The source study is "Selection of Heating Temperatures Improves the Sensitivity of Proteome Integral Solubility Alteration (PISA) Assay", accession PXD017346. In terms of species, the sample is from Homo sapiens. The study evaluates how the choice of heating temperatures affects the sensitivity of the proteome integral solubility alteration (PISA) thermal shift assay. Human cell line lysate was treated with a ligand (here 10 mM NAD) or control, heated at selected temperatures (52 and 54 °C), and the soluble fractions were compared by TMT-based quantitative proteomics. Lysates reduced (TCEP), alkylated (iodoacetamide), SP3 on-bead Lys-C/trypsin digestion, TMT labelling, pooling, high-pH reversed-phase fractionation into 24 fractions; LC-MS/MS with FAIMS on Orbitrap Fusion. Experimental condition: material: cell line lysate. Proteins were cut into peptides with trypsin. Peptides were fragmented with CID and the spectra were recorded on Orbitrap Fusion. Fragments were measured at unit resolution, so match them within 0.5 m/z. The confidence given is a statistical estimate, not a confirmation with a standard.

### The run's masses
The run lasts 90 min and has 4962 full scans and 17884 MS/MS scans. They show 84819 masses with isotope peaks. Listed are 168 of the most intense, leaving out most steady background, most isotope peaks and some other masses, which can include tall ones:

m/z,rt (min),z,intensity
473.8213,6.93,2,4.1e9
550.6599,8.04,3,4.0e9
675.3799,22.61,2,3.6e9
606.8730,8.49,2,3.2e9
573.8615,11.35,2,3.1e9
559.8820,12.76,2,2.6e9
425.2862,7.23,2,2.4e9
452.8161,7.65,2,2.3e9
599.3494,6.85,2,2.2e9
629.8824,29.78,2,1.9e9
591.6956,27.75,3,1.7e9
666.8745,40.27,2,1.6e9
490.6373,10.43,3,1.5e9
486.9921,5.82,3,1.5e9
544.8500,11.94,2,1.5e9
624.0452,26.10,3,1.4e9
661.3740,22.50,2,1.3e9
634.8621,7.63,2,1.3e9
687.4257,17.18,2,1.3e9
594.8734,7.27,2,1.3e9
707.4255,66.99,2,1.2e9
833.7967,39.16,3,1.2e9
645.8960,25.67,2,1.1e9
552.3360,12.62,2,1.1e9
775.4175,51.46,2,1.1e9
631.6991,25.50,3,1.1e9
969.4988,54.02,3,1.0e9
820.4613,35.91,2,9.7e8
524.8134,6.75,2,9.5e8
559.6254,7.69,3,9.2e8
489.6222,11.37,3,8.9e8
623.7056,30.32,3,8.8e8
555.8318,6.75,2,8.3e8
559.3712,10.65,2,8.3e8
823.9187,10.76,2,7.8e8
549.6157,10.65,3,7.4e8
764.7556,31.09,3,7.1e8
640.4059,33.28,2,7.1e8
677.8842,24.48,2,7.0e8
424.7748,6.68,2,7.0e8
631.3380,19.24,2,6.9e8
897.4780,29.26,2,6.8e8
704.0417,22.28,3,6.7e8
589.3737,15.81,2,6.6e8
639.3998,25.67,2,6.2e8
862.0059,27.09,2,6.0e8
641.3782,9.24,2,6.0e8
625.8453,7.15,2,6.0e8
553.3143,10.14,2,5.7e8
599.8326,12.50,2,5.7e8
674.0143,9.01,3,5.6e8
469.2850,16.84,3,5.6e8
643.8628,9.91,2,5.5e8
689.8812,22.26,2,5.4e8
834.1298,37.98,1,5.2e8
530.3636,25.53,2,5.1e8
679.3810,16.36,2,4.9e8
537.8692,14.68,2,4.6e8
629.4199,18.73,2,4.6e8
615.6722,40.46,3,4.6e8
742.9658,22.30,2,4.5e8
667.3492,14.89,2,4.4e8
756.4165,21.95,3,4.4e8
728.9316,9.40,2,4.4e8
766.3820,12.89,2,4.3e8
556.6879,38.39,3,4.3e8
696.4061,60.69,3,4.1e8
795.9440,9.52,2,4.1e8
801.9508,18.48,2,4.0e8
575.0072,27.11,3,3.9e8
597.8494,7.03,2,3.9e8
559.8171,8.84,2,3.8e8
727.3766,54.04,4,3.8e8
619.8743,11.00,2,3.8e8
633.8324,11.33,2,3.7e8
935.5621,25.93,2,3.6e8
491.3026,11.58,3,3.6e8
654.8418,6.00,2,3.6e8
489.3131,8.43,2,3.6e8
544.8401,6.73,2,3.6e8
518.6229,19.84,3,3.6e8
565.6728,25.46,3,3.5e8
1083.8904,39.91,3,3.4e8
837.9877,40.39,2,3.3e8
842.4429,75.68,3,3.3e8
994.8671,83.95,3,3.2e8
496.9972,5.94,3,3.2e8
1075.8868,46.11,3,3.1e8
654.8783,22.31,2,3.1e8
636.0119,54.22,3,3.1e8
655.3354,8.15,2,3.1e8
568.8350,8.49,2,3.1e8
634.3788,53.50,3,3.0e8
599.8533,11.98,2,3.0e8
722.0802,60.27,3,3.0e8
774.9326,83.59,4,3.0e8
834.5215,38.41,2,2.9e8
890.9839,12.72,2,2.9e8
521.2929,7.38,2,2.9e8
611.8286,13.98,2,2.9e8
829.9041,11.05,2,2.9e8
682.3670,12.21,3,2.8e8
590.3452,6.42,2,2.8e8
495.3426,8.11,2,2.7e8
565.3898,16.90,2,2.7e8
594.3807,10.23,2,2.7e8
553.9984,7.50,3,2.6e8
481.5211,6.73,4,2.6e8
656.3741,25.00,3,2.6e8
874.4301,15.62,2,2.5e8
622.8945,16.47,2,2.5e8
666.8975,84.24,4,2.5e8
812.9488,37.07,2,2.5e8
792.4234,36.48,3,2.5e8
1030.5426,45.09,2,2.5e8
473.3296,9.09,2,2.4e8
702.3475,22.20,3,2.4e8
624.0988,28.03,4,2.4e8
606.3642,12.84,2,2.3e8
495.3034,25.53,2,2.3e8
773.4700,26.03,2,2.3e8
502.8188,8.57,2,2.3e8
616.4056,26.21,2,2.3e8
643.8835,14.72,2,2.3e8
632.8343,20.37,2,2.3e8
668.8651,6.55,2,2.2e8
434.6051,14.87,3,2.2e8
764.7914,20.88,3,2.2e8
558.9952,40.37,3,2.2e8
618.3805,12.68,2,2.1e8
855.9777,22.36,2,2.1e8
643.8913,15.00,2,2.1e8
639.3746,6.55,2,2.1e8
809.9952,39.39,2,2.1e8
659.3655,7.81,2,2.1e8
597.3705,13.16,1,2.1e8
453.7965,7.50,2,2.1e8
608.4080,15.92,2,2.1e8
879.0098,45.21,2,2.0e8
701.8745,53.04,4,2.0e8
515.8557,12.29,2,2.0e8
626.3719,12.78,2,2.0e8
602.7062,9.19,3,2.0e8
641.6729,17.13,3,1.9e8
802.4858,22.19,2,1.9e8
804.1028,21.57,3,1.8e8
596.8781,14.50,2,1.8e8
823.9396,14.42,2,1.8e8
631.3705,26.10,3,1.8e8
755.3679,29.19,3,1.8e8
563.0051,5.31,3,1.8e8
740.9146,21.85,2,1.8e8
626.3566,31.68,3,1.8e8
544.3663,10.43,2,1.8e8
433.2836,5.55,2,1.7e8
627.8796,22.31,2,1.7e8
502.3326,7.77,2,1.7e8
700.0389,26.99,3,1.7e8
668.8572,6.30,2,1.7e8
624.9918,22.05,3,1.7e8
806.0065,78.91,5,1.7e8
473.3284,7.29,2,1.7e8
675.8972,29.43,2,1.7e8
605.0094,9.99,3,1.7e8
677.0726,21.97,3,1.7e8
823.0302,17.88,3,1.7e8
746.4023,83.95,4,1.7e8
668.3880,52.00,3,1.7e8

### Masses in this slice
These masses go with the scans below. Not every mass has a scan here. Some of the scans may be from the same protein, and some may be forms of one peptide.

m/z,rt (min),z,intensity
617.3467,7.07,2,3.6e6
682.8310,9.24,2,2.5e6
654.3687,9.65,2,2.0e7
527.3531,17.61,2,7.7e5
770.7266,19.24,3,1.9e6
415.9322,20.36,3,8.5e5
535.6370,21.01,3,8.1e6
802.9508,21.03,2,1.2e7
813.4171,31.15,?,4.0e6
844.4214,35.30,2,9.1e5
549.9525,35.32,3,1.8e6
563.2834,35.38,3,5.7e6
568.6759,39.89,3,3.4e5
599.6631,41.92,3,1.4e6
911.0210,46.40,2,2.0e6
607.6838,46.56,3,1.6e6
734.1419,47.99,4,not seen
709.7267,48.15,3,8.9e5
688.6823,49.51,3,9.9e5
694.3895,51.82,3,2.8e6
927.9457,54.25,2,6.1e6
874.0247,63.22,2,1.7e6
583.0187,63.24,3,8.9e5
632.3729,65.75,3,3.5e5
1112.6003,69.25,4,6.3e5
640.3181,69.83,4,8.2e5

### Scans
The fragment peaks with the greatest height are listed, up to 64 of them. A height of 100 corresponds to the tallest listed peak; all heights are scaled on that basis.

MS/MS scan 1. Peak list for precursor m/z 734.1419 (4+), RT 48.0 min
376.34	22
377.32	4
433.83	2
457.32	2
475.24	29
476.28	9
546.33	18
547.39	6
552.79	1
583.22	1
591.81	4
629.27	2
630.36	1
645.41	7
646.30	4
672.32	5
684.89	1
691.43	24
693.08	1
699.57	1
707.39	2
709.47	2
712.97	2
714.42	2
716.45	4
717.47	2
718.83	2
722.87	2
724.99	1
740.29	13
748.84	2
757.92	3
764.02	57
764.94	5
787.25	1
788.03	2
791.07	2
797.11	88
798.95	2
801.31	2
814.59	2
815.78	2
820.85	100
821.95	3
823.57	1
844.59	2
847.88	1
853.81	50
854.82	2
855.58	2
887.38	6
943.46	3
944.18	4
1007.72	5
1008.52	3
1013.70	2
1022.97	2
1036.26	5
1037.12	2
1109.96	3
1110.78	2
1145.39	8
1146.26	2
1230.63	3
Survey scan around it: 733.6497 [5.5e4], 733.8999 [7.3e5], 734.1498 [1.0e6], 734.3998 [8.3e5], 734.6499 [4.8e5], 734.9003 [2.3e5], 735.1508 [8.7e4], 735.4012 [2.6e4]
Interpretation: [TMT6plex]-VVGIHMQGLGC[Carbamidomethyl]DEM[Oxidation]LQGFAVAVK[TMT6plex] (98%)
Source protein: Glutathione reductase, mitochondrial (GSR, P00390)
Identified fragments: 376.34 = y1 +K[TMT6plex], 475.24 = y2 +V, 546.33 = y3 +A, 645.41 = y4 +V, 716.45 = y5 +A, 691.43 = b11++, 943.46 = b15++, 1007.72 = b16++ +Q, 1036.26 = b17++ +G, 740.29 = b12-NH3++ or b12-H2O++, 377.32 = y1 M+1, 476.28 = y2 M+1, 547.39 = y3 M+1

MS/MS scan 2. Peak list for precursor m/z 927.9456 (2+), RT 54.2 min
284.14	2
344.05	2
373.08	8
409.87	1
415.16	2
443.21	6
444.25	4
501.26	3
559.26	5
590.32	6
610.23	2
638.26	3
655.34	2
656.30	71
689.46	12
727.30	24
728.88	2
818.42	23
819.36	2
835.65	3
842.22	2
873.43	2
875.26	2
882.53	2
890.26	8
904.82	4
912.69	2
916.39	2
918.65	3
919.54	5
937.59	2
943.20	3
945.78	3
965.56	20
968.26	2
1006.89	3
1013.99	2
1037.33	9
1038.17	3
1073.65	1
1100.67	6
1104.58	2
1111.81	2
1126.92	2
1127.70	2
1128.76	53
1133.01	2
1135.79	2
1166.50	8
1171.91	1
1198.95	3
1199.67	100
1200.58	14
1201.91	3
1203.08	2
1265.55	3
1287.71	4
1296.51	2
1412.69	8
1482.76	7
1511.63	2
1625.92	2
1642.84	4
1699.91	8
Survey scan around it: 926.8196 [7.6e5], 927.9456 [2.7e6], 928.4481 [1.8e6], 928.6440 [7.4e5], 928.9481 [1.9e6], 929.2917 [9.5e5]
Interpretation: [TMT6plex]-NVFVEFYAPWC[Carbamidomethyl]GH (99%)
Source protein: Protein disulfide-isomerase (P4HB, P07237)
Identified fragments: 373.08 = y3 +C[Carbamidomethyl]GH, 559.26 = y4 +W, 656.30 = y5 +P, 727.30 = y6 +A, 890.26 = y7 +Y, 1037.33 = y8 +F, 1166.50 = y9 +E, 1265.55 = y10 +V, 1412.69 = y11 +F, 443.21 = b2 +[TMT6plex]-NV, 590.32 = b3 +F, 689.46 = b4 +V, 818.42 = b5 +E, 965.56 = b6 +F, 1128.76 = b7 +Y, 1199.67 = b8 +A, 1482.76 = b10 +PW, 1642.84 = b11 +C[Carbamidomethyl], 1699.91 = b12 +G, 638.26 = y5-H2O, 1100.67 = a7, 819.36 = b5 M+1, 1038.17 = y8 M+1, 1200.58 = b8 M+1

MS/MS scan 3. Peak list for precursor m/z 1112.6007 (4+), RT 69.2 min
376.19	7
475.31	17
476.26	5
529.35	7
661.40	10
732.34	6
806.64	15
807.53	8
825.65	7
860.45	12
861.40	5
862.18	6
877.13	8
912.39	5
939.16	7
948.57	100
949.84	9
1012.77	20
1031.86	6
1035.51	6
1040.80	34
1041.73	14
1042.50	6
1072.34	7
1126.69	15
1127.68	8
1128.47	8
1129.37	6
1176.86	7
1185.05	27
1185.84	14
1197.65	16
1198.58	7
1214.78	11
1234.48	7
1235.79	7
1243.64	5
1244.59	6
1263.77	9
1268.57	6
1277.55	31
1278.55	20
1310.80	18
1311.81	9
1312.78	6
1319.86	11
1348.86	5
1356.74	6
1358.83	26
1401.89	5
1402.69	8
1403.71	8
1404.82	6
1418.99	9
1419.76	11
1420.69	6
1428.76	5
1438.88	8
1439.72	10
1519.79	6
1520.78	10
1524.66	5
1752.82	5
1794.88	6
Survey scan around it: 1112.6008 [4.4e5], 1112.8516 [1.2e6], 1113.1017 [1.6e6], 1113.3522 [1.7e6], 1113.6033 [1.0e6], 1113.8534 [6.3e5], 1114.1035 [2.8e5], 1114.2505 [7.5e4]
Interpretation: [TMT6plex]-GAGNPQASTLALQSNITQC[Carbamidomethyl]LLGQPWPLNEAQVQASVVK[TMT6plex] (90%)
Source protein: Treacle protein (TCOF1, Q13428)
Identified fragments: 376.19 = y1 +K[TMT6plex], 475.31 = y2 +V, 661.40 = y4 +SV, 732.34 = y5 +A, 860.45 = y6 +Q, 1401.89 = y11, 806.64 = y13++ +PL, 1040.80 = y17++, 529.35 = b4, 825.65 = b7 +PQA, 912.39 = b8 +S, 1126.69 = b10 +TL, 1197.65 = b11 +A, 1310.80 = b12 +L, 1438.88 = b13 +Q, 1752.82 = b16 +SNI, 1185.05 = b21++, 1277.55 = b23++ +GQ, 1418.99 = b25++ +PW, 476.26 = y2 M+1, 861.40 = y6 M+1, 1127.68 = b10 M+1, 1198.58 = b11 M+1, 1311.81 = b12 M+1

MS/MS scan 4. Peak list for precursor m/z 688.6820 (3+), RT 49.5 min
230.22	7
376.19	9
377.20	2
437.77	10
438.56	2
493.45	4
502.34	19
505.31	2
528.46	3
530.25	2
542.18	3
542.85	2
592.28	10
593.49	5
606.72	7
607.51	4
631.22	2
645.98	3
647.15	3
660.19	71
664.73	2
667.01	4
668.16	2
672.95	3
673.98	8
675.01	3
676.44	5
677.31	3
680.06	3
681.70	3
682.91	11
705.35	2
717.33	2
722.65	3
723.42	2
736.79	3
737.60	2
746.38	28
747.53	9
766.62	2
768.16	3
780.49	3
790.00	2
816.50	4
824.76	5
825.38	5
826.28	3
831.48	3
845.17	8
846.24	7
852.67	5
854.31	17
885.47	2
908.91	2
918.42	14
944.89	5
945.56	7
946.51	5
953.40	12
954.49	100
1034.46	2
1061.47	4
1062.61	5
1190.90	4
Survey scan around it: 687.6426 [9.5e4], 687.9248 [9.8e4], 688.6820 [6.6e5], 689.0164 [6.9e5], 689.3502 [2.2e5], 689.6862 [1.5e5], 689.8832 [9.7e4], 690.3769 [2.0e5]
Interpretation: [TMT6plex]-WNTDSVEEFLSEK[TMT6plex] with a sodium ion in place of a proton (+21.982 Da); the site is not settled (90%)
Source protein: Selenoprotein F (SELENOF, O60613)
Identified fragments: 376.19 = y1 +K[TMT6plex], 505.31 = y2 +E, 592.28 = y3 +S, 705.35 = y4 +L, 660.19 = y9++, 717.33 = y10++ +D, 530.25 = b2 +[TMT6plex]-WN, 631.22 = b3 +T, 746.38 = b4 +D, 1061.47 = b7 +SVE, 780.49 = b11++, 502.34 = y6++ or a2, 682.91 = precursor-H2O+++, 377.20 = y1 M+1, 747.53 = b4 M+1

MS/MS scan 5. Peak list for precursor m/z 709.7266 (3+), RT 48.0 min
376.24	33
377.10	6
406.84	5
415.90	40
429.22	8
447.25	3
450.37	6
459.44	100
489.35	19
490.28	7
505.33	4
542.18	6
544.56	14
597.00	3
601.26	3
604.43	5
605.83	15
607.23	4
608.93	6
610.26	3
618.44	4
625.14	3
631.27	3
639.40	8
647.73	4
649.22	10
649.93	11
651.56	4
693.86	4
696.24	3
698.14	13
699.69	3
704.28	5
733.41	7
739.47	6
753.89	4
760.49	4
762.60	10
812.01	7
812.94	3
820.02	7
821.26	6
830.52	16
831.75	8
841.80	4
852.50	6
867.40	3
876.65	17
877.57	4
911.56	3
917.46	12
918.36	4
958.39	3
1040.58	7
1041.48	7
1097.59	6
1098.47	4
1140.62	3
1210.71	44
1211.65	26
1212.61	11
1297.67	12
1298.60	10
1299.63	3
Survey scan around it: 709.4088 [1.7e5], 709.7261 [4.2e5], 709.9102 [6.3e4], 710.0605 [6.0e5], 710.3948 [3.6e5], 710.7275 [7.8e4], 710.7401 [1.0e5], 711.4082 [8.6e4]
Interpretation: LVVLDEELEGISPDELK[TMT6plex] (99%)
Source protein: Glia maturation factor beta (GMFB, P60983)
Identified fragments: 376.24 = y1 +K[TMT6plex], 489.35 = y2 +L, 618.44 = y3 +E, 733.41 = y4 +D, 830.52 = y5 +P, 415.90 = y5++, 917.46 = y6 +S, 459.44 = y6++, 544.56 = y8++ +GI, 608.93 = y9++ +E, 911.56 = b8, 1040.58 = b9 +E, 1097.59 = b10 +G, 1210.71 = b11 +I, 605.83 = b11++, 1297.67 = b12 +S, 649.22 = b12++, 698.14 = b13++ +P, 820.02 = b15++ +DE, 876.65 = b16++ +L, 447.25 = b8-H2O++, 377.10 = y1 M+1, 490.28 = y2 M+1, 918.36 = y6 M+1, 1098.47 = b10 M+1, 1211.65 = b11 M+1, 1298.60 = b12 M+1

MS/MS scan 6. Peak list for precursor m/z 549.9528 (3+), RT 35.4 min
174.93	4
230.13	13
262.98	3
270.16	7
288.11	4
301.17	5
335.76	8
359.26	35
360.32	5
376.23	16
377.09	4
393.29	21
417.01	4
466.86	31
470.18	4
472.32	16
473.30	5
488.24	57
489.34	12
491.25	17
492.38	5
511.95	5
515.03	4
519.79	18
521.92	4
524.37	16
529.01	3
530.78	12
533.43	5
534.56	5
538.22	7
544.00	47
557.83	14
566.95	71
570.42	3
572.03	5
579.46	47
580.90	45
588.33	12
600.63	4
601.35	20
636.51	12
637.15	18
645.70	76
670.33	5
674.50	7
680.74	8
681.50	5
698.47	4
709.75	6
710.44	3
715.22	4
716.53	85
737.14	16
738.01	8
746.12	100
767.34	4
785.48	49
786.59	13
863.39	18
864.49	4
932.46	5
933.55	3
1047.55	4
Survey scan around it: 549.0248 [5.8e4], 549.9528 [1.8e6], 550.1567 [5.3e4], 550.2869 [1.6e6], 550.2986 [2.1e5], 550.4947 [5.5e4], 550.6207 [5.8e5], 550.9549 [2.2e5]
Interpretation: [TMT6plex]-EIEDFDS[Dehydrated]LEALR (80%) / other (20%)
Source protein: Ran GTPase-activating protein 1 (RANGAP1, P46060), if the peptide is right
Identified fragments: 288.11 = y2 +LR, 488.24 = y4 +EA, 670.33 = y6 +S[Dehydrated]L, 335.76 = y6++, 785.48 = y7 +D, 393.29 = y7++, 932.46 = y8 +F, 466.86 = y8++, 472.32 = b2 +[TMT6plex]-EI, 716.53 = b4 +ED, 863.39 = b5 +F, 580.90 = b8++ +DS[Dehydrated]L, 680.74 = b10++ +EA, 270.16 = y2-H2O, 698.47 = b4-H2O, 359.26 = y3 or b1, 524.37 = b7++ or y9++, 601.35 = y5 or b3, 636.51 = b9-H2O++ or y11-H2O++, 645.70 = y11++ or b9++, 544.00 = precursor-H2O+++, 473.30 = b2 M+1, 489.34 = y4 M+1, 786.59 = y7 M+1, 864.49 = b5 M+1, 933.55 = y8 M+1

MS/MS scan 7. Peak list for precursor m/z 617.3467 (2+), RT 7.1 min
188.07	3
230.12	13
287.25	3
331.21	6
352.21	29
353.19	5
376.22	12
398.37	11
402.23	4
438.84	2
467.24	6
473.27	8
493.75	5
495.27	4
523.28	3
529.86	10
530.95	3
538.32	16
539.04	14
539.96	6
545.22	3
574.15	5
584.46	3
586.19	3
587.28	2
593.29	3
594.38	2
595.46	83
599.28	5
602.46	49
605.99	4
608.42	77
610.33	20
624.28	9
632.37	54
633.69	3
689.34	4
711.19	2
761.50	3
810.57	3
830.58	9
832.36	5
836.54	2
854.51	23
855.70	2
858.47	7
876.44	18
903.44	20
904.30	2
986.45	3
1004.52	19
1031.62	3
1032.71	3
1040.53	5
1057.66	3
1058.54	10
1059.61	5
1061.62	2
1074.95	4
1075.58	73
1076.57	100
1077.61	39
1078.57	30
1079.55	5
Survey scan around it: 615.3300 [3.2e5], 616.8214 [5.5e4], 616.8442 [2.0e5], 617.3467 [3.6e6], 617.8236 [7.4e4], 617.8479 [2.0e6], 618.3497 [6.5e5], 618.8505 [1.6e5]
Interpretation: [TMT6plex]-TAAESFK[TMT6plex] and a sodium ion in place of a proton (+21.982 Da), position not fixed by the fragments (75%) / other (25%)
Source protein: Protein disulfide-isomerase (P4HB, P07237), if the peptide is right
Identified fragments: 376.22 = y1 +K[TMT6plex], 523.28 = y2 +F, 610.33 = y3 +S, 761.50 = y4 +E[Cation:Na], 832.36 = y5 +A, 903.44 = y6 +A, 331.21 = b1 +[TMT6plex]-T, 402.23 = b2 +A, 473.27 = b3 +A, 624.28 = b4 +E[Cation:Na], 711.19 = b5 +S, 858.47 = b6 +F, 593.29 = y3-NH3, 608.42 = precursor-H2O++, 904.30 = y6 M+1

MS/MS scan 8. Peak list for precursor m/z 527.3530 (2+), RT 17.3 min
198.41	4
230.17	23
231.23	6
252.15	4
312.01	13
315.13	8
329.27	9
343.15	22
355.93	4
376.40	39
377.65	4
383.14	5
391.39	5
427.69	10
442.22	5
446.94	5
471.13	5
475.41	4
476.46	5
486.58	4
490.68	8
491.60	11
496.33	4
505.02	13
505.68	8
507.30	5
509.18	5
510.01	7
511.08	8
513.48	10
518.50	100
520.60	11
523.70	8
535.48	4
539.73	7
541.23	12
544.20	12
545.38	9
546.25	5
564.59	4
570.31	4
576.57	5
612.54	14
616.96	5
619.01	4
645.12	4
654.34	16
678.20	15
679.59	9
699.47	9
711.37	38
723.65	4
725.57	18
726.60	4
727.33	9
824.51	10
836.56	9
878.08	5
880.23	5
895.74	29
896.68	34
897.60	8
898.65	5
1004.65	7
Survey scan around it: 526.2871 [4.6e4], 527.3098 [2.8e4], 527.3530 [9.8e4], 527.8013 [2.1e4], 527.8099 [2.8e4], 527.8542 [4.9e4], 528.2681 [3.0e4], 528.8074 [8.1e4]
Interpretation: [TMT6plex]-IVVIAPGR (95%)
Source protein: SWI/SNF-related matrix-associated actin-dependent regulator of chromatin subfamily A-like protein 1 (SMARCAL1, Q9NZC9)
Identified fragments: 329.27 = y3 +PGR, 612.54 = y6 +VIA, 711.37 = y7 +V, 343.15 = b1 +[TMT6plex]-I, 442.22 = b2 +V, 541.23 = b3 +V, 654.34 = b4 +I, 725.57 = b5 +A, 383.14 = y4-NH3, 496.33 = y5-NH3, 315.13 = a1, 513.48 = a3 or y5, 518.50 = precursor-H2O++, 726.60 = b5 M+1

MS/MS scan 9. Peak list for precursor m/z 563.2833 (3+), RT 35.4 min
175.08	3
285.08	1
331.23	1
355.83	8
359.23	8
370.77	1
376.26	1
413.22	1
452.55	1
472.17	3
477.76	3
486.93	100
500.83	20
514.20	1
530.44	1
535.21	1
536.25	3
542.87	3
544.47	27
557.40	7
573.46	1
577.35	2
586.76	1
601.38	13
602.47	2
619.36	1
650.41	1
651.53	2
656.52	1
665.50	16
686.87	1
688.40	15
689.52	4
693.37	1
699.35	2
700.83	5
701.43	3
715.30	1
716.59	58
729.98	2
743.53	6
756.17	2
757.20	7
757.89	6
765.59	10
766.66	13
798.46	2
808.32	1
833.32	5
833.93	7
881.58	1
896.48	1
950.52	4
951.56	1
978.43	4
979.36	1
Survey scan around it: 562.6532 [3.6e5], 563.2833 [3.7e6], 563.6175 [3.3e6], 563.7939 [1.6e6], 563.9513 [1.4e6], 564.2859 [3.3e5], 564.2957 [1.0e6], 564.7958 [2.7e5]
Interpretation: [TMT6plex]-EIEDFDSLEALR plus a sodium ion in place of a proton (+21.982 Da), site not determined (90%)
Source protein: Ran GTPase-activating protein 1 (RANGAP1, P46060)
Identified fragments: 175.08 = y1 +R, 688.40 = y6, 486.93 = y8++ +FD[Cation:Na], 472.17 = b2 +[TMT6plex]-EI, 716.59 = b4 +ED, 500.83 = b6++ +FD[Cation:Na], 700.83 = b10++, 477.76 = y8-H2O++, 699.35 = b4-NH3, 359.23 = y3 or b1, 544.47 = y9++ or b7++, 601.38 = y5 or b3, 665.50 = y11++ or b9++, 557.40 = precursor-H2O+++, 689.52 = y6 M+1

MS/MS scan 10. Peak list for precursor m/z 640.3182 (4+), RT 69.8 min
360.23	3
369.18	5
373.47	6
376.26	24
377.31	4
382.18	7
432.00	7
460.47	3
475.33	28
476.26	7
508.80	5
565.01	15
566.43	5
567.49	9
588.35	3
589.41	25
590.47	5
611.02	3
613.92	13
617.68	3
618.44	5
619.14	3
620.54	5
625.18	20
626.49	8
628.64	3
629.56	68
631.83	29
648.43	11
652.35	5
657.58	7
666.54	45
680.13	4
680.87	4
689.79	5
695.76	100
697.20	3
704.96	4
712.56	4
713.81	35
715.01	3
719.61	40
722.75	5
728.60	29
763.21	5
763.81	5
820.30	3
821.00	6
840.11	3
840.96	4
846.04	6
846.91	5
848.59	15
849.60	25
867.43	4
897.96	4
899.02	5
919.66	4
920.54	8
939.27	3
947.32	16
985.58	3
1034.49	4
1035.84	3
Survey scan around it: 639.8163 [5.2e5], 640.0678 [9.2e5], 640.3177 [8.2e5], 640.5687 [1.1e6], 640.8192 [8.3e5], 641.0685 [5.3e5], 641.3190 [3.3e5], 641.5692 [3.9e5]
Interpretation: no peptide assigned

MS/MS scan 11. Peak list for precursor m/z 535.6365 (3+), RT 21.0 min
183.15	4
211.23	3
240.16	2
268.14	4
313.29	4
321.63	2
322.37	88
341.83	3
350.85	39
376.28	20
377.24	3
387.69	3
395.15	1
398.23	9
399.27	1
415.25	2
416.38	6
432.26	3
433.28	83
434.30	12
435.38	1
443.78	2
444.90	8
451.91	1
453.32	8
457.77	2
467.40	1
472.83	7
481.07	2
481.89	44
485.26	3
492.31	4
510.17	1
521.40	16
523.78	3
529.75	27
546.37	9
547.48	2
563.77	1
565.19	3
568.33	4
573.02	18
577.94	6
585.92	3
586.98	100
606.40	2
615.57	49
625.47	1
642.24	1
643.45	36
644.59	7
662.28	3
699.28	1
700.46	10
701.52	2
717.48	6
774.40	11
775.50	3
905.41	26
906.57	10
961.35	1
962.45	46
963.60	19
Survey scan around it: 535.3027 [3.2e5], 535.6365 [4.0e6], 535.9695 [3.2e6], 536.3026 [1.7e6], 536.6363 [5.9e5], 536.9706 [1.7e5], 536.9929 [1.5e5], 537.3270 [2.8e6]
Interpretation: [TMT6plex]-PASTMGMGPLGK[TMT6plex] (99%)
Source protein: Treacle protein (TCOF1, Q13428)
Identified fragments: 376.28 = y1 +K[TMT6plex], 433.28 = y2 +G, 546.37 = y3 +L, 643.45 = y4 +P, 322.37 = y4++, 700.46 = y5 +G, 350.85 = y5++, 398.23 = b2 +[TMT6plex]-PA, 485.26 = b3 +S, 717.48 = b5 +TM, 774.40 = b6 +G, 387.69 = b6++, 905.41 = b7 +M, 453.32 = b7++, 962.45 = b8 +G, 481.89 = b8++, 586.98 = b10++ +PL, 615.57 = b11++ +G, 415.25 = y2-H2O, 568.33 = b4-H2O, 472.83 = b8-H2O++, 521.40 = b9-H2O++, 577.94 = b10-H2O++, 606.40 = b11-H2O++, 529.75 = precursor-H2O+++, 377.24 = y1 M+1, 399.27 = b2 M+1, 434.30 = y2 M+1, 547.48 = y3 M+1, 644.59 = y4 M+1, 701.52 = y5 M+1, 775.50 = b6 M+1, 906.57 = b7 M+1, 963.60 = b8 M+1

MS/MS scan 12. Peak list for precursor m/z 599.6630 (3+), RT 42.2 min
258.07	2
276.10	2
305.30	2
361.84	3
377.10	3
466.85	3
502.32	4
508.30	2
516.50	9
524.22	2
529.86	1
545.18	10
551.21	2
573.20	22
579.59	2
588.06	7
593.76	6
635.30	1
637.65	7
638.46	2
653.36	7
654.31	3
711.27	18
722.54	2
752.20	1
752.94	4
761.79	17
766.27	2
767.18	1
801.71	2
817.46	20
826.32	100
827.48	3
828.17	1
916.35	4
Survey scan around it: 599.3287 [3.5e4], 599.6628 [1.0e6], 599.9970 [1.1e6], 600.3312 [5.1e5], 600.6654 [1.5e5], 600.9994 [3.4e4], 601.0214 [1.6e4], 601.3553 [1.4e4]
Interpretation: [TMT6plex]-HNQLPLVIEFTEQ (99%)
Source protein: Protein disulfide-isomerase (P4HB, P07237)
Identified fragments: 276.10 = y2 +EQ, 377.10 = y3 +T, 524.22 = y4 +F, 653.36 = y5 +E, 766.27 = y6 +I, 361.84 = b4++, 466.85 = b6++ +PL, 516.50 = b7++ +V, 573.20 = b8++ +I, 637.65 = b9++ +E, 711.27 = b10++ +F, 761.79 = b11++ +T, 826.32 = b12++ +E, 593.76 = precursor-H2O+++, 654.31 = y5 M+1, 767.18 = y6 M+1

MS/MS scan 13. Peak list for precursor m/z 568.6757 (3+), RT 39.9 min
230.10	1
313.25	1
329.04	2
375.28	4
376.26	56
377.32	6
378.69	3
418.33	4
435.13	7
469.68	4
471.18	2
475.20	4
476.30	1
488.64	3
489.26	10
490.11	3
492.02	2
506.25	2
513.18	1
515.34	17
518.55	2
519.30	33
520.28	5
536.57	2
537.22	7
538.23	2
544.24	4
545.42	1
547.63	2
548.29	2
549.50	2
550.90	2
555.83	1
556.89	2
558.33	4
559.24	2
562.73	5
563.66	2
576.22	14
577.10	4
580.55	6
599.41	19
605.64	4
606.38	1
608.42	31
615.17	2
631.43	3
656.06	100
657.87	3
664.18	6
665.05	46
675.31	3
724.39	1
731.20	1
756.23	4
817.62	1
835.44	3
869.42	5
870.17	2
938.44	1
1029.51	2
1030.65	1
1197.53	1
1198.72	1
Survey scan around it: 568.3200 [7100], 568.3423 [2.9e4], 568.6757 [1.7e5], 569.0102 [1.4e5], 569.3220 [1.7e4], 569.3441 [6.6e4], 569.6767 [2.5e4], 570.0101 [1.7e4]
Interpretation: [TMT6plex]-EALNVIC[Carbamidomethyl]VSLK[TMT6plex] (99%)
Source protein: Ral GTPase-activating protein subunit alpha-1 (RALGAPA1, Q6GYQ0)
Identified fragments: 376.26 = y1 +K[TMT6plex], 489.26 = y2 +L, 576.22 = y3 +S, 675.31 = y4 +V, 835.44 = y5 +C[Carbamidomethyl], 418.33 = y5++, 756.23 = b5, 378.69 = b5++, 869.42 = b6 +I, 435.13 = b6++, 608.42 = b9++ +C[Carbamidomethyl]VS, 665.05 = b10++ +L, 471.18 = y2-H2O, 558.33 = y3-H2O, 599.41 = b9-H2O++, 656.06 = b10-H2O++, 562.73 = precursor-H2O+++, 377.32 = y1 M+1, 490.11 = y2 M+1, 559.24 = y3-H2O M+1, 577.10 = y3 M+1

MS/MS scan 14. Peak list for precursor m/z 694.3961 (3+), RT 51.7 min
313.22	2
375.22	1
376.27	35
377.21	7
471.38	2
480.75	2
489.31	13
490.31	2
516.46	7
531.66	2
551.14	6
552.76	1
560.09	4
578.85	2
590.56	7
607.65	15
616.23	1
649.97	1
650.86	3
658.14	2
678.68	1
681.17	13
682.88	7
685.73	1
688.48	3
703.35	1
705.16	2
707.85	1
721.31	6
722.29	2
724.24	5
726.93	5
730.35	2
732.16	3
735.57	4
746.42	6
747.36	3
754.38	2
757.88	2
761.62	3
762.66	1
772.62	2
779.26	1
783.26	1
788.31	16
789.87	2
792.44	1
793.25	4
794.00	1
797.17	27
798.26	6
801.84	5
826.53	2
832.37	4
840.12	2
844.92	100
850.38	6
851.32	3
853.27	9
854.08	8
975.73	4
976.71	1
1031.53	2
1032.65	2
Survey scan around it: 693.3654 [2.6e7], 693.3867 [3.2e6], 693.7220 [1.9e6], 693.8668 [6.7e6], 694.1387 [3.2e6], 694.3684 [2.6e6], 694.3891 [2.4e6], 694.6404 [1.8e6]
Interpretation: [TMT6plex]-SLTGFGPAASIEMTLK[TMT6plex] (99%)
Source protein: Mediator of RNA polymerase II transcription subunit 13-like (MED13L, Q71F56)
Identified fragments: 376.27 = y1 +K[TMT6plex], 489.31 = y2 +L, 590.56 = y3 +T, 721.31 = y4 +M, 850.38 = y5 +E, 735.57 = b5, 1031.53 = b9, 516.46 = b9++, 681.17 = b12++ +SIE, 746.42 = b13++ +M, 797.17 = b14++ +T, 853.27 = b15++ +L, 832.37 = y5-H2O, 1032.65 = y7-H2O, 607.65 = b11-H2O++, 844.92 = b15-H2O++, 788.31 = b14-H2O++ or b14-NH3++, 377.21 = y1 M+1, 490.31 = y2 M+1, 722.29 = y4 M+1, 851.32 = y5 M+1

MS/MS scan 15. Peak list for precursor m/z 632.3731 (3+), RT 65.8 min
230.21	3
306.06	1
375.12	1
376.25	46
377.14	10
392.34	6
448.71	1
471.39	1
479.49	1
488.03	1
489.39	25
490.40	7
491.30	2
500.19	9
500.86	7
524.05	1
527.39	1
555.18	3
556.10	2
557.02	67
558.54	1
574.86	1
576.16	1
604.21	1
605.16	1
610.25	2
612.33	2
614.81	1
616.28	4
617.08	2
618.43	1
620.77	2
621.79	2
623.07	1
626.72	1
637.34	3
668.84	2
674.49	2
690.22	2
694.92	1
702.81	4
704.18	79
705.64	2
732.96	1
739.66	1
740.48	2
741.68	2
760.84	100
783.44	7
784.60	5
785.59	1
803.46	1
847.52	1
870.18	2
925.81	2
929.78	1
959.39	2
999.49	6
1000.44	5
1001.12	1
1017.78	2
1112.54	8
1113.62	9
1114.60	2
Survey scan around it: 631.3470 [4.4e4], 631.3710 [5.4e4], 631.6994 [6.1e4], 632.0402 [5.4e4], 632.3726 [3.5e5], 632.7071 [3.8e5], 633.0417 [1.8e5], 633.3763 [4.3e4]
Interpretation: [TMT6plex]-LNIDQDALFFLK[TMT6plex] (90%)
Source protein: Autophagy-related protein 2 homolog B (ATG2B, Q96BY7)
Identified fragments: 376.25 = y1 +K[TMT6plex], 489.39 = y2 +L, 783.44 = y4 +FF, 392.34 = y4++, 999.49 = b7, 500.19 = b7++, 1112.54 = b8 +L, 557.02 = b8++, 704.18 = b10++ +FF, 760.84 = b11++ +L, 377.14 = y1 M+1, 490.40 = y2 M+1, 784.60 = y4 M+1, 1000.44 = b7 M+1

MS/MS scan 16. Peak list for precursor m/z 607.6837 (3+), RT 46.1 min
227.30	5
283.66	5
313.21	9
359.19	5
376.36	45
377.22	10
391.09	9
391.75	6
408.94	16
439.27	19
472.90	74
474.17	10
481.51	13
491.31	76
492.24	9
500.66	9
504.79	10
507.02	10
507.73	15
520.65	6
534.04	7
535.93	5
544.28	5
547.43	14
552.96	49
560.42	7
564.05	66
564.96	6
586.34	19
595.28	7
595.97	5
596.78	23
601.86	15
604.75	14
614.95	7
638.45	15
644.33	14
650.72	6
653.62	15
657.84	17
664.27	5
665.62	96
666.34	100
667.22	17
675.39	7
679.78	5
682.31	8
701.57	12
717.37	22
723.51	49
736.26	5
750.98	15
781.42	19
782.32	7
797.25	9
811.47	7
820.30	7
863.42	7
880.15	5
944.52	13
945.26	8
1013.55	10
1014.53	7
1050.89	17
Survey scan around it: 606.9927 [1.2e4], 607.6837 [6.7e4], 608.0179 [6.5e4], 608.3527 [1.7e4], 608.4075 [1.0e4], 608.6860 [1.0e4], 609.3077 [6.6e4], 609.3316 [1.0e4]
Interpretation: [TMT6plex]-QPLNVYC[Carbamidomethyl]LLDK[TMT6plex] (99%)
Source protein: Tripartite motif-containing protein 59 (TRIM59, Q8IWR1) (or a close relative)
Identified fragments: 376.36 = y1 +K[TMT6plex], 491.31 = y2 +D, 717.37 = y4 +LL, 439.27 = y5++ +C[Carbamidomethyl], 520.65 = y6++ +Y, 682.31 = b4, 781.42 = b5 +V, 944.52 = b6 +Y, 472.90 = b6++, 552.96 = b7++ +C[Carbamidomethyl], 666.34 = b9++ +LL, 723.51 = b10++ +D, 586.34 = y3-H2O, 601.86 = precursor-H2O+++, 377.22 = y1 M+1, 492.24 = y2 M+1, 782.32 = b5 M+1

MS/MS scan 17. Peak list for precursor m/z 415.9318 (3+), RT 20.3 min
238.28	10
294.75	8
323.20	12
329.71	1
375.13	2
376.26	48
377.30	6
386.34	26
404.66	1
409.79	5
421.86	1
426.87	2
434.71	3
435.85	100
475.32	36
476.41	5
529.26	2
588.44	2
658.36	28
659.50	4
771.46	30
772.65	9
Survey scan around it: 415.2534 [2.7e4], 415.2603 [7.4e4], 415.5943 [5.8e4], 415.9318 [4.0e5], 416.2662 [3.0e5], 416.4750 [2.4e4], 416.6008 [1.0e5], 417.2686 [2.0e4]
Interpretation: [TMT6plex]-GLEELVK[TMT6plex] (40%) / [TMT6plex]-EGLEIVK[TMT6plex] (25%) / [TMT6plex]-LDAELVK[TMT6plex] (15%) / other (20%)
The fragments do not clearly separate these candidates.
Identified fragments (first sequence): 376.26 = y1 +K[TMT6plex], 475.32 = y2 +V, 238.28 = y2++, 588.44 = y3 +L, 294.75 = y3++, 658.36 = b4, 771.46 = b5 +L, 386.34 = b5++, 435.85 = b6++ +V, 476.41 = y2 M+1, 659.50 = b4 M+1, 772.65 = b5 M+1

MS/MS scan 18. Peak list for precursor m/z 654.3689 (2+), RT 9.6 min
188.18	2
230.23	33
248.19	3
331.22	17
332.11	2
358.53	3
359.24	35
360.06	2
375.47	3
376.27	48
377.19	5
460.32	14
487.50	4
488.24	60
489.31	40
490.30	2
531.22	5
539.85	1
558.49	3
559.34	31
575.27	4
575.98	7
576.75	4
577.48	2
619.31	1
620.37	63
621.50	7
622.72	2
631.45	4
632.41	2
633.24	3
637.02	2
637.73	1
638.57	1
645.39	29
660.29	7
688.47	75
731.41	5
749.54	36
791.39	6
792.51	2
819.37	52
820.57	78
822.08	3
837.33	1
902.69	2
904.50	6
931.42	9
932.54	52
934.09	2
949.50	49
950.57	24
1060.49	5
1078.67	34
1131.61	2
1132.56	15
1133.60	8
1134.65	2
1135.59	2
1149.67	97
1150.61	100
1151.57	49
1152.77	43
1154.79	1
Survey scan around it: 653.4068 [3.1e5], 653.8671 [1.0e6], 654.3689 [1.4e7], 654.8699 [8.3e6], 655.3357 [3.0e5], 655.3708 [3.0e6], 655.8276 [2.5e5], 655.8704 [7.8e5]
Interpretation: [TMT6plex]-EEAEMLK[TMT6plex] (99%)
Source protein: Serine/threonine-protein kinase WNK1 (WNK1, Q9H4A3) (or a close relative)
Identified fragments: 376.27 = y1 +K[TMT6plex], 620.37 = y3 +ML, 749.54 = y4 +E, 375.47 = y4++, 820.57 = y5 +A, 949.50 = y6 +E, 359.24 = b1 +[TMT6plex]-E, 488.24 = b2 +E, 559.34 = b3 +A, 688.47 = b4 +E, 819.37 = b5 +M, 932.54 = b6 +L, 731.41 = y4-H2O, 931.42 = y6-H2O, 331.22 = a1, 460.32 = a2, 531.22 = a3, 660.29 = a4, 791.39 = a5, 904.50 = a6, 645.39 = precursor-H2O++, 360.06 = b1 M+1, 377.19 = y1 M+1, 621.50 = y3 M+1, 950.57 = y6 M+1

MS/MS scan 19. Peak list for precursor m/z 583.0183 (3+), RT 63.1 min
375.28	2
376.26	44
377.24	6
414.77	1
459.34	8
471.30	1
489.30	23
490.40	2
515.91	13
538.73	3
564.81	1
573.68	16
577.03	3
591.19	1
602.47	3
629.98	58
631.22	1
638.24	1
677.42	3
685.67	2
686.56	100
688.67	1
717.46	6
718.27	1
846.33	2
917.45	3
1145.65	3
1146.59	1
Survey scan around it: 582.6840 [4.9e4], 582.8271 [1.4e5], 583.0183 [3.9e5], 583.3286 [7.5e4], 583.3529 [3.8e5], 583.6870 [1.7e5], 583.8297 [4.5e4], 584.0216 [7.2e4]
Interpretation: [TMT6plex]-FVDPSAALDLLK[TMT6plex] (99%)
Source protein: Ubiquitin carboxyl-terminal hydrolase 28 (USP28, Q96RU2)
Identified fragments: 376.26 = y1 +K[TMT6plex], 489.30 = y2 +L, 602.47 = y3 +L, 717.46 = y4 +D, 377.24 = b1 +[TMT6plex]-F, 917.45 = b7, 515.91 = b8++ +L, 1145.65 = b9 +D, 573.68 = b9++, 629.98 = b10++ +L, 686.56 = b11++ +L, 577.03 = precursor-H2O+++, 490.40 = y2 M+1, 718.27 = y4 M+1, 1146.59 = b9 M+1

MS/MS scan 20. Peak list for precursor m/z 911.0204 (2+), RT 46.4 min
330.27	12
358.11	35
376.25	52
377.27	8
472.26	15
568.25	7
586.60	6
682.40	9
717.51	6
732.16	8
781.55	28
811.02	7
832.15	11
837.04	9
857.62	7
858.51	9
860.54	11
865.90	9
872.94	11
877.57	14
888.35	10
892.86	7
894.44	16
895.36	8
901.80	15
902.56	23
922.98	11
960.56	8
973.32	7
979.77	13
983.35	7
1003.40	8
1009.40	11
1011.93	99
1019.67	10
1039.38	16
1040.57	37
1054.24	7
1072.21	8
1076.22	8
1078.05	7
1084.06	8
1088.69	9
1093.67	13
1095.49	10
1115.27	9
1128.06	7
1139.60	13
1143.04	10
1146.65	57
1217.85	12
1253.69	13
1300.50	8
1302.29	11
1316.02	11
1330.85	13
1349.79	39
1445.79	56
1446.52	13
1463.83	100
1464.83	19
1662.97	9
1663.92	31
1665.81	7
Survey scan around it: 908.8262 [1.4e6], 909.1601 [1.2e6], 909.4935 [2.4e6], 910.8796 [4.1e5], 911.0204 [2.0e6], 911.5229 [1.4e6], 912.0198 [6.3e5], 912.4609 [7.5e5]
The same neutral mass as scan 16, in a different charge state and at about the same time. Recurring here: that scan's b4, b5, y1 and y4.
Interpretation: [TMT6plex]-QPLNVYC[Carbamidomethyl]LLDK[TMT6plex] (99%)
Source protein: Tripartite motif-containing protein 59 (TRIM59, Q8IWR1) (or a close relative)
Identified fragments: 376.25 = y1 +K[TMT6plex], 717.51 = y4 +LLD, 877.57 = y5 +C[Carbamidomethyl], 1040.57 = y6 +Y, 1139.60 = y7 +V, 1253.69 = y8 +N, 1463.83 = y10 +PL, 358.11 = b1 +[TMT6plex]-Q, 568.25 = b3 +PL, 682.40 = b4 +N, 781.55 = b5 +V, 1330.85 = b9, 1445.79 = b10 +D, 860.54 = y5-NH3, 1349.79 = y9-NH3, 330.27 = a1, 377.27 = y1 M+1, 1464.83 = y10 M+1

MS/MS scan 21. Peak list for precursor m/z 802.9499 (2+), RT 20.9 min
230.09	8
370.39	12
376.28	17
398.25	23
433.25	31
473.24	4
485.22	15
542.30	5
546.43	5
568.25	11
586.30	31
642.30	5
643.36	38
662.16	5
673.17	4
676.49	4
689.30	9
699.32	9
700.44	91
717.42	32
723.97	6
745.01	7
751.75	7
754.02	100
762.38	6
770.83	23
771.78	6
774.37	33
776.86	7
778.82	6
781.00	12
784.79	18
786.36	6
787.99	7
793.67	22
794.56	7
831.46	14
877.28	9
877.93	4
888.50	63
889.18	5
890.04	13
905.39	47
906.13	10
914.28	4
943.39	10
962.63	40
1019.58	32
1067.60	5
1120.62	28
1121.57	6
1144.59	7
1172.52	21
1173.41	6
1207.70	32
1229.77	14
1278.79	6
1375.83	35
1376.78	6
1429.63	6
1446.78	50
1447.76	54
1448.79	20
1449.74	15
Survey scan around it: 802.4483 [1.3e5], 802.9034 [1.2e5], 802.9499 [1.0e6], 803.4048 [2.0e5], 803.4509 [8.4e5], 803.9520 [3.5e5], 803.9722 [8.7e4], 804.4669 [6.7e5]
Same neutral mass as scan 11, in a different charge state and at about the same time. The peaks in common include that scan's b6, b7, b8, y1, y2, y3, y4 and y5.
Interpretation: [TMT6plex]-PASTMGMGPLGK[TMT6plex] (99%)
Source protein: Treacle protein (TCOF1, Q13428)
Identified fragments: 376.28 = y1 +K[TMT6plex], 433.25 = y2 +G, 546.43 = y3 +L, 643.36 = y4 +P, 700.44 = y5 +G, 831.46 = y6 +M, 888.50 = y7 +G, 1019.58 = y8 +M, 1120.62 = y9 +T, 1207.70 = y10 +S, 1278.79 = y11 +A, 398.25 = b2 +[TMT6plex]-PA, 485.22 = b3 +S, 586.30 = b4 +T, 717.42 = b5 +M, 774.37 = b6 +G, 905.39 = b7 +M, 962.63 = b8 +G, 1172.52 = b10 +PL, 1229.77 = b11 +G, 568.25 = b4-H2O, 699.32 = b5-H2O, 370.39 = a2, 689.30 = a5, 1144.59 = a10, 1121.57 = y9 M+1, 1173.41 = b10 M+1

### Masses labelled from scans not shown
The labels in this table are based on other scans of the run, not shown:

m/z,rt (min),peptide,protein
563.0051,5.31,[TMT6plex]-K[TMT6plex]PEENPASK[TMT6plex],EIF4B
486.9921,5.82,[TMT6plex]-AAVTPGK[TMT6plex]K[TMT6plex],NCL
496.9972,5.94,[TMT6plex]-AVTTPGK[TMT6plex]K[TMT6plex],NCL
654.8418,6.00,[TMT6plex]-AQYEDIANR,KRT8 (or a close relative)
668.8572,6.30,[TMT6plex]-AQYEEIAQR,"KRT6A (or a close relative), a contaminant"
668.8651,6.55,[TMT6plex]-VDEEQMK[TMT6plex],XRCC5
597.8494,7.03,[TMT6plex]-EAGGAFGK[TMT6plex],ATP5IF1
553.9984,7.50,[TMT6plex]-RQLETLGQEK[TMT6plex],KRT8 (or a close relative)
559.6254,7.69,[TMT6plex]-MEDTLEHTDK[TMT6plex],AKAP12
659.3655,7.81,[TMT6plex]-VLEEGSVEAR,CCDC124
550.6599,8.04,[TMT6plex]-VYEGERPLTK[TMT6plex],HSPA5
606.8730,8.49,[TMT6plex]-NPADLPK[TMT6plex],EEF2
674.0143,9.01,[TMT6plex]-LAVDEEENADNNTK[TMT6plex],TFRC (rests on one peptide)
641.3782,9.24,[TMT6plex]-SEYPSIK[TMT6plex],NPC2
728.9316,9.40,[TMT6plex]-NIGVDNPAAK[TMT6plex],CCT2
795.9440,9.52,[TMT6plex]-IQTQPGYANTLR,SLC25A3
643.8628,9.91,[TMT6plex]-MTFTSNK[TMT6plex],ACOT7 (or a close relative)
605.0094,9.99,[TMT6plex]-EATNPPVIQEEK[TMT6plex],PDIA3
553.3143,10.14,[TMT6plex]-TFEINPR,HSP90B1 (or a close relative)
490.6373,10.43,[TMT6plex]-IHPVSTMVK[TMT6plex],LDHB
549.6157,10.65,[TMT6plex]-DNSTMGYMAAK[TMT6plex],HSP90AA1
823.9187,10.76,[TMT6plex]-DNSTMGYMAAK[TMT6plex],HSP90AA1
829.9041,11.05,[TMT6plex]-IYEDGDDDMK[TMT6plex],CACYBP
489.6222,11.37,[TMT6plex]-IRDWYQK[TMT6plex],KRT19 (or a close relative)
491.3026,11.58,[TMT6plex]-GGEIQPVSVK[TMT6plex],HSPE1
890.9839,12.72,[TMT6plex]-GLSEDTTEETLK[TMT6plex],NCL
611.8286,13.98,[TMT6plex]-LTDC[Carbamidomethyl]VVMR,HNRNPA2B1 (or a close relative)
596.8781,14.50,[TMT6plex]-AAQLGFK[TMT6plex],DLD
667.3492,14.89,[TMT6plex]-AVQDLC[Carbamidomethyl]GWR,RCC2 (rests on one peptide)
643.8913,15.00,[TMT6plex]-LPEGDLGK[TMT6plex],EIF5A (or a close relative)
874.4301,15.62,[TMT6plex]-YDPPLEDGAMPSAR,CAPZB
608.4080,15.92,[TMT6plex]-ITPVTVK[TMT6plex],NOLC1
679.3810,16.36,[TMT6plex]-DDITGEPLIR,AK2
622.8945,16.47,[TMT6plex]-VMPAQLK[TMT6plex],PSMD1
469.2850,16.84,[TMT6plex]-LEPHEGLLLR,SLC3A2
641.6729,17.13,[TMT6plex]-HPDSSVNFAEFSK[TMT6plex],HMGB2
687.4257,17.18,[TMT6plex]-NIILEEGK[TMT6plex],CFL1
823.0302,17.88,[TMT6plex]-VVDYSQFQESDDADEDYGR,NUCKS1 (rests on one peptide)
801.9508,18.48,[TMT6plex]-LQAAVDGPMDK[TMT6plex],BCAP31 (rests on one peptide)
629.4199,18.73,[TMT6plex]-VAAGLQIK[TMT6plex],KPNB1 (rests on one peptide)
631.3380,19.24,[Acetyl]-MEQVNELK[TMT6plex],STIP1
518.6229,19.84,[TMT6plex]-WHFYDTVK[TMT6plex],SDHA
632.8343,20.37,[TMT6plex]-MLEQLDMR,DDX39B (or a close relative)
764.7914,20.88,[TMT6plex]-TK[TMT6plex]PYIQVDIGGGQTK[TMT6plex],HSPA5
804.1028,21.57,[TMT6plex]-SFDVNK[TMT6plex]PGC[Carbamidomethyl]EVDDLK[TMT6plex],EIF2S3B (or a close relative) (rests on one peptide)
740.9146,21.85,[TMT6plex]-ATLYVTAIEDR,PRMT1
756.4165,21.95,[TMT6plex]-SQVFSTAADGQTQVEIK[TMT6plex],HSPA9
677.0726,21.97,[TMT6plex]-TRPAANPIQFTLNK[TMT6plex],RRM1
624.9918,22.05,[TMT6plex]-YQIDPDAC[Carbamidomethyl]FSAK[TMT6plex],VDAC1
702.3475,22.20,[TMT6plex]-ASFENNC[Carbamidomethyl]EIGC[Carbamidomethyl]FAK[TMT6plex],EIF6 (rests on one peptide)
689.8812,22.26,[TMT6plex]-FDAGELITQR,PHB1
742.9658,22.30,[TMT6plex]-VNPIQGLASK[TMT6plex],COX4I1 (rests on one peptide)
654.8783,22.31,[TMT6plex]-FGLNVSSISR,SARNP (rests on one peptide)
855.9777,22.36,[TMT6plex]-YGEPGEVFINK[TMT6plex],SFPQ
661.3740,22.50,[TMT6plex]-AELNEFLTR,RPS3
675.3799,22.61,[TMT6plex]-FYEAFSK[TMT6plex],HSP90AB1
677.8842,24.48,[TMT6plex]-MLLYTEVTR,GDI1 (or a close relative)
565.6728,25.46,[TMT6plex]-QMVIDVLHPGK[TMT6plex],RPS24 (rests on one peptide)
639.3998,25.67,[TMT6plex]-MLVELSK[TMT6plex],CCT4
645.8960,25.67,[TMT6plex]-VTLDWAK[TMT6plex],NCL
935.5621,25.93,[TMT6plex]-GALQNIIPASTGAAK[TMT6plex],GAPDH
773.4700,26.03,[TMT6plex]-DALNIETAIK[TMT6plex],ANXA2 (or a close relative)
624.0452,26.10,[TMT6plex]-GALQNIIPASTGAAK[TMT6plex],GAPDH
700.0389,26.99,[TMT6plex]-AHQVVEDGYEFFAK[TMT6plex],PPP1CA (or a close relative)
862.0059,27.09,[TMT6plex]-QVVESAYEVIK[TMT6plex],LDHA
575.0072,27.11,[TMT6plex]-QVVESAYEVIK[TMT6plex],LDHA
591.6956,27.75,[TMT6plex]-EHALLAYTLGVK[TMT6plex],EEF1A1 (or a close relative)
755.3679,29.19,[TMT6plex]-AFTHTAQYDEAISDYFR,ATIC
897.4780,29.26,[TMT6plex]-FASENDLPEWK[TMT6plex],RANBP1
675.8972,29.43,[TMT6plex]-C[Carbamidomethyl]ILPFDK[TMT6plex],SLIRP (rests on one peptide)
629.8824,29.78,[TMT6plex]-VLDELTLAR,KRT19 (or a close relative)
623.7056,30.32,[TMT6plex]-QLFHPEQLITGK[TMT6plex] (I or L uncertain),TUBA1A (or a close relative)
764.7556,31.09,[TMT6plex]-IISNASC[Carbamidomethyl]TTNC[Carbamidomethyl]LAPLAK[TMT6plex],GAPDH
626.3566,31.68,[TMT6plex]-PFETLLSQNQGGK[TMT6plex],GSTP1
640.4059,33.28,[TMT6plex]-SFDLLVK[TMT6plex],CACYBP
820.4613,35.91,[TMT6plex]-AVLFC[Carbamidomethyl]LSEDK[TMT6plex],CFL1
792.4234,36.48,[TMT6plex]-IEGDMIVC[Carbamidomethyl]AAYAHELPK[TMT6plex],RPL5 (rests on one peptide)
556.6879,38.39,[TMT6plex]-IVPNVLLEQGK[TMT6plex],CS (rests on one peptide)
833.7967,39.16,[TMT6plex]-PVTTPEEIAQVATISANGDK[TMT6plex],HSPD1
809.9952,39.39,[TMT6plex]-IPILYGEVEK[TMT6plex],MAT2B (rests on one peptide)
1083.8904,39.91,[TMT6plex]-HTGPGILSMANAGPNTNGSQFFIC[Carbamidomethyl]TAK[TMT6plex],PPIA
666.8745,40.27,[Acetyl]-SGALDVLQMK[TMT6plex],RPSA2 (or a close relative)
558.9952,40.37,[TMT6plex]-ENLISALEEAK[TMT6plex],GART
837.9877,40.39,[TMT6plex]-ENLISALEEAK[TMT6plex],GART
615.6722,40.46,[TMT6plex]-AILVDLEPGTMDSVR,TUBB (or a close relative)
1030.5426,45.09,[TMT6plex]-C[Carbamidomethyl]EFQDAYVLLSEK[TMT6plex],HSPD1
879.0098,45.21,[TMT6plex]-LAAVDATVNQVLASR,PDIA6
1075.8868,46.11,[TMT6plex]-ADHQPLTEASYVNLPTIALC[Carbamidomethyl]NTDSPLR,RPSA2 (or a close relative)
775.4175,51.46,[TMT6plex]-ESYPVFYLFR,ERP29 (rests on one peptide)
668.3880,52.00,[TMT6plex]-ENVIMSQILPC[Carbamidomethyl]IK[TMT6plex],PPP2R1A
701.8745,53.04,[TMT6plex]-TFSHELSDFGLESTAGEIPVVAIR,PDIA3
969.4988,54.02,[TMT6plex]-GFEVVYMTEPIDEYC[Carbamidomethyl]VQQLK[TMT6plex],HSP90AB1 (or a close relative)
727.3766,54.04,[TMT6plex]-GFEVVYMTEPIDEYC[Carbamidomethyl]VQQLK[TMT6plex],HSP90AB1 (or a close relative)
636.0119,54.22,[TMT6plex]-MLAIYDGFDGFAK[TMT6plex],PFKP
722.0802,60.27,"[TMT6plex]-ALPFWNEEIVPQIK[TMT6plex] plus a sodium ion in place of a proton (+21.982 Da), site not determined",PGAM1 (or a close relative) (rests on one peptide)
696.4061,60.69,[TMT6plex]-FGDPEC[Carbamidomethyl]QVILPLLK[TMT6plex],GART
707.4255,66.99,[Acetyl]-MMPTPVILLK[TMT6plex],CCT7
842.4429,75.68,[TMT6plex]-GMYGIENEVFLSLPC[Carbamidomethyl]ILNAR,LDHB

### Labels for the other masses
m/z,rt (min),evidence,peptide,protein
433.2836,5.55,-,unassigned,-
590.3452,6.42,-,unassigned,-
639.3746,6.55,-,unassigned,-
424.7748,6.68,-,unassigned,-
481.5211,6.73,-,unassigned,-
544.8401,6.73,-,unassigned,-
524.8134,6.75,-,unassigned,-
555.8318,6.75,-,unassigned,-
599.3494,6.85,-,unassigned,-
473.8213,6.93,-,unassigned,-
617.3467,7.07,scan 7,[TMT6plex]-TAAESFK[TMT6plex] + a sodium ion in place of a proton (+21.982 Da) (site open) (uncertain),"P4HB, if the peptide is right"
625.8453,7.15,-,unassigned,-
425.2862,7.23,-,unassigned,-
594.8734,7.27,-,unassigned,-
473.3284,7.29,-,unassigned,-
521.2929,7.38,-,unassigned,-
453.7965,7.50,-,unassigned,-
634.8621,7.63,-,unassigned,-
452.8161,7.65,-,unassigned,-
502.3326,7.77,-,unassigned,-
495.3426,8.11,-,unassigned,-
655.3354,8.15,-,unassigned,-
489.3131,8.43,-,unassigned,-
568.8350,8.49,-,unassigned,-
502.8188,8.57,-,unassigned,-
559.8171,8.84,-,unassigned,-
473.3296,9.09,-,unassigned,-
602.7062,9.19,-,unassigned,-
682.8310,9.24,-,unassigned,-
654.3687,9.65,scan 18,[TMT6plex]-EEAEMLK[TMT6plex],WNK1 (or a close relative)
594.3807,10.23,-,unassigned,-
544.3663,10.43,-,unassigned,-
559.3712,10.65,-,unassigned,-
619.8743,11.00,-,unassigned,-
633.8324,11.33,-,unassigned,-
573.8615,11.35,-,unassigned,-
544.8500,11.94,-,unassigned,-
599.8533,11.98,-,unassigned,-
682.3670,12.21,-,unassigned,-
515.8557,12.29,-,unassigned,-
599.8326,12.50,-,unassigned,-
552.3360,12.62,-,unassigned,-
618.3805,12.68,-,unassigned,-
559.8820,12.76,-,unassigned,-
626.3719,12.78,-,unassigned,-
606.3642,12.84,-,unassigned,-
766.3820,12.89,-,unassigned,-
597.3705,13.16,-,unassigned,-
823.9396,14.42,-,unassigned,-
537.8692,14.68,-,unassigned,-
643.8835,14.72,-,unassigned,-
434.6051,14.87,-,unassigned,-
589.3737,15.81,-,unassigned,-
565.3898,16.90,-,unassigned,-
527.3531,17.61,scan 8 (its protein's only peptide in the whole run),[TMT6plex]-IVVIAPGR,SMARCAL1 (rests on one peptide)
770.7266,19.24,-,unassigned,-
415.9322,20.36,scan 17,[TMT6plex]-GLEELVK[TMT6plex] (only a guess),-
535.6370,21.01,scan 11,[TMT6plex]-PASTMGMGPLGK[TMT6plex],TCOF1
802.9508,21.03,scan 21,[TMT6plex]-PASTMGMGPLGK[TMT6plex],TCOF1
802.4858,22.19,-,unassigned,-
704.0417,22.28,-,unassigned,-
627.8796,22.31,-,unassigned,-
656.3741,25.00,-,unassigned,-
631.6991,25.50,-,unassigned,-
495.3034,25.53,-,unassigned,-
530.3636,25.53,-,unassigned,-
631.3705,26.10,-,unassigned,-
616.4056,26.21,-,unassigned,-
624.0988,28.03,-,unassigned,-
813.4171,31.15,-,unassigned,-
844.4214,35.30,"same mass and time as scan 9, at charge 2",[TMT6plex]-EIEDFDSLEALR with a sodium ion in place of a proton (+21.982 Da) (unlocalised),RANGAP1
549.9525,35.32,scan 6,[TMT6plex]-EIEDFDS[Dehydrated]LEALR (uncertain),"RANGAP1, if the peptide is right"
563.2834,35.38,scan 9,"[TMT6plex]-EIEDFDSLEALR plus a sodium ion in place of a proton (+21.982 Da), site not determined",RANGAP1
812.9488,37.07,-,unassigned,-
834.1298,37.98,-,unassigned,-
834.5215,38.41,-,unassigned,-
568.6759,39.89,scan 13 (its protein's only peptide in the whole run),[TMT6plex]-EALNVIC[Carbamidomethyl]VSLK[TMT6plex],RALGAPA1 (rests on one peptide)
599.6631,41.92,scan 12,[TMT6plex]-HNQLPLVIEFTEQ,P4HB
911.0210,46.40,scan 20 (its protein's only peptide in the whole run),[TMT6plex]-QPLNVYC[Carbamidomethyl]LLDK[TMT6plex],TRIM59 (or a close relative) (rests on one peptide)
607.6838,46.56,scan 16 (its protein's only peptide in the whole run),[TMT6plex]-QPLNVYC[Carbamidomethyl]LLDK[TMT6plex],TRIM59 (or a close relative) (rests on one peptide)
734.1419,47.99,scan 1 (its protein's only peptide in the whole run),[TMT6plex]-VVGIHMQGLGC[Carbamidomethyl]DEM[Oxidation]LQGFAVAVK[TMT6plex],GSR (rests on one peptide)
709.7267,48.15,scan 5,LVVLDEELEGISPDELK[TMT6plex],GMFB
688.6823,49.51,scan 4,[TMT6plex]-WNTDSVEEFLSEK[TMT6plex] with a sodium ion in place of a proton (+21.982 Da) (unlocalised),SELENOF
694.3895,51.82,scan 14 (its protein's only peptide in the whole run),[TMT6plex]-SLTGFGPAASIEMTLK[TMT6plex],MED13L (rests on one peptide)
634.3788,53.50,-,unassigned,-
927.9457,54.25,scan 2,[TMT6plex]-NVFVEFYAPWC[Carbamidomethyl]GH,P4HB
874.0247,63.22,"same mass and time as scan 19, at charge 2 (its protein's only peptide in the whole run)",[TMT6plex]-FVDPSAALDLLK[TMT6plex],USP28 (rests on one peptide)
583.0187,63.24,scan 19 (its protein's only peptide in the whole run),[TMT6plex]-FVDPSAALDLLK[TMT6plex],USP28 (rests on one peptide)
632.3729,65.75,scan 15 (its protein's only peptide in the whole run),[TMT6plex]-LNIDQDALFFLK[TMT6plex],ATG2B (rests on one peptide)
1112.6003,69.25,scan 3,[TMT6plex]-GAGNPQASTLALQSNITQC[Carbamidomethyl]LLGQPWPLNEAQVQASVVK[TMT6plex],TCOF1
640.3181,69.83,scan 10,unassigned,-
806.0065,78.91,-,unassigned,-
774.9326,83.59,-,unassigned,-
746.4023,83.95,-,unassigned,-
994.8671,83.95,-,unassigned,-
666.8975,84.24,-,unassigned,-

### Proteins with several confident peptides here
- Scans 2 and 12: 2 peptides of Protein disulfide-isomerase (P4HB, P07237). These scans cover residues 231-243 and 387-399 of its 508 residues. Scan 7 may belong here too.
- Scans 3, 11 and 21: 2 peptides of Treacle protein (TCOF1, Q13428). These scans cover residues 508-519 and 1280-1317 of its 1488 residues.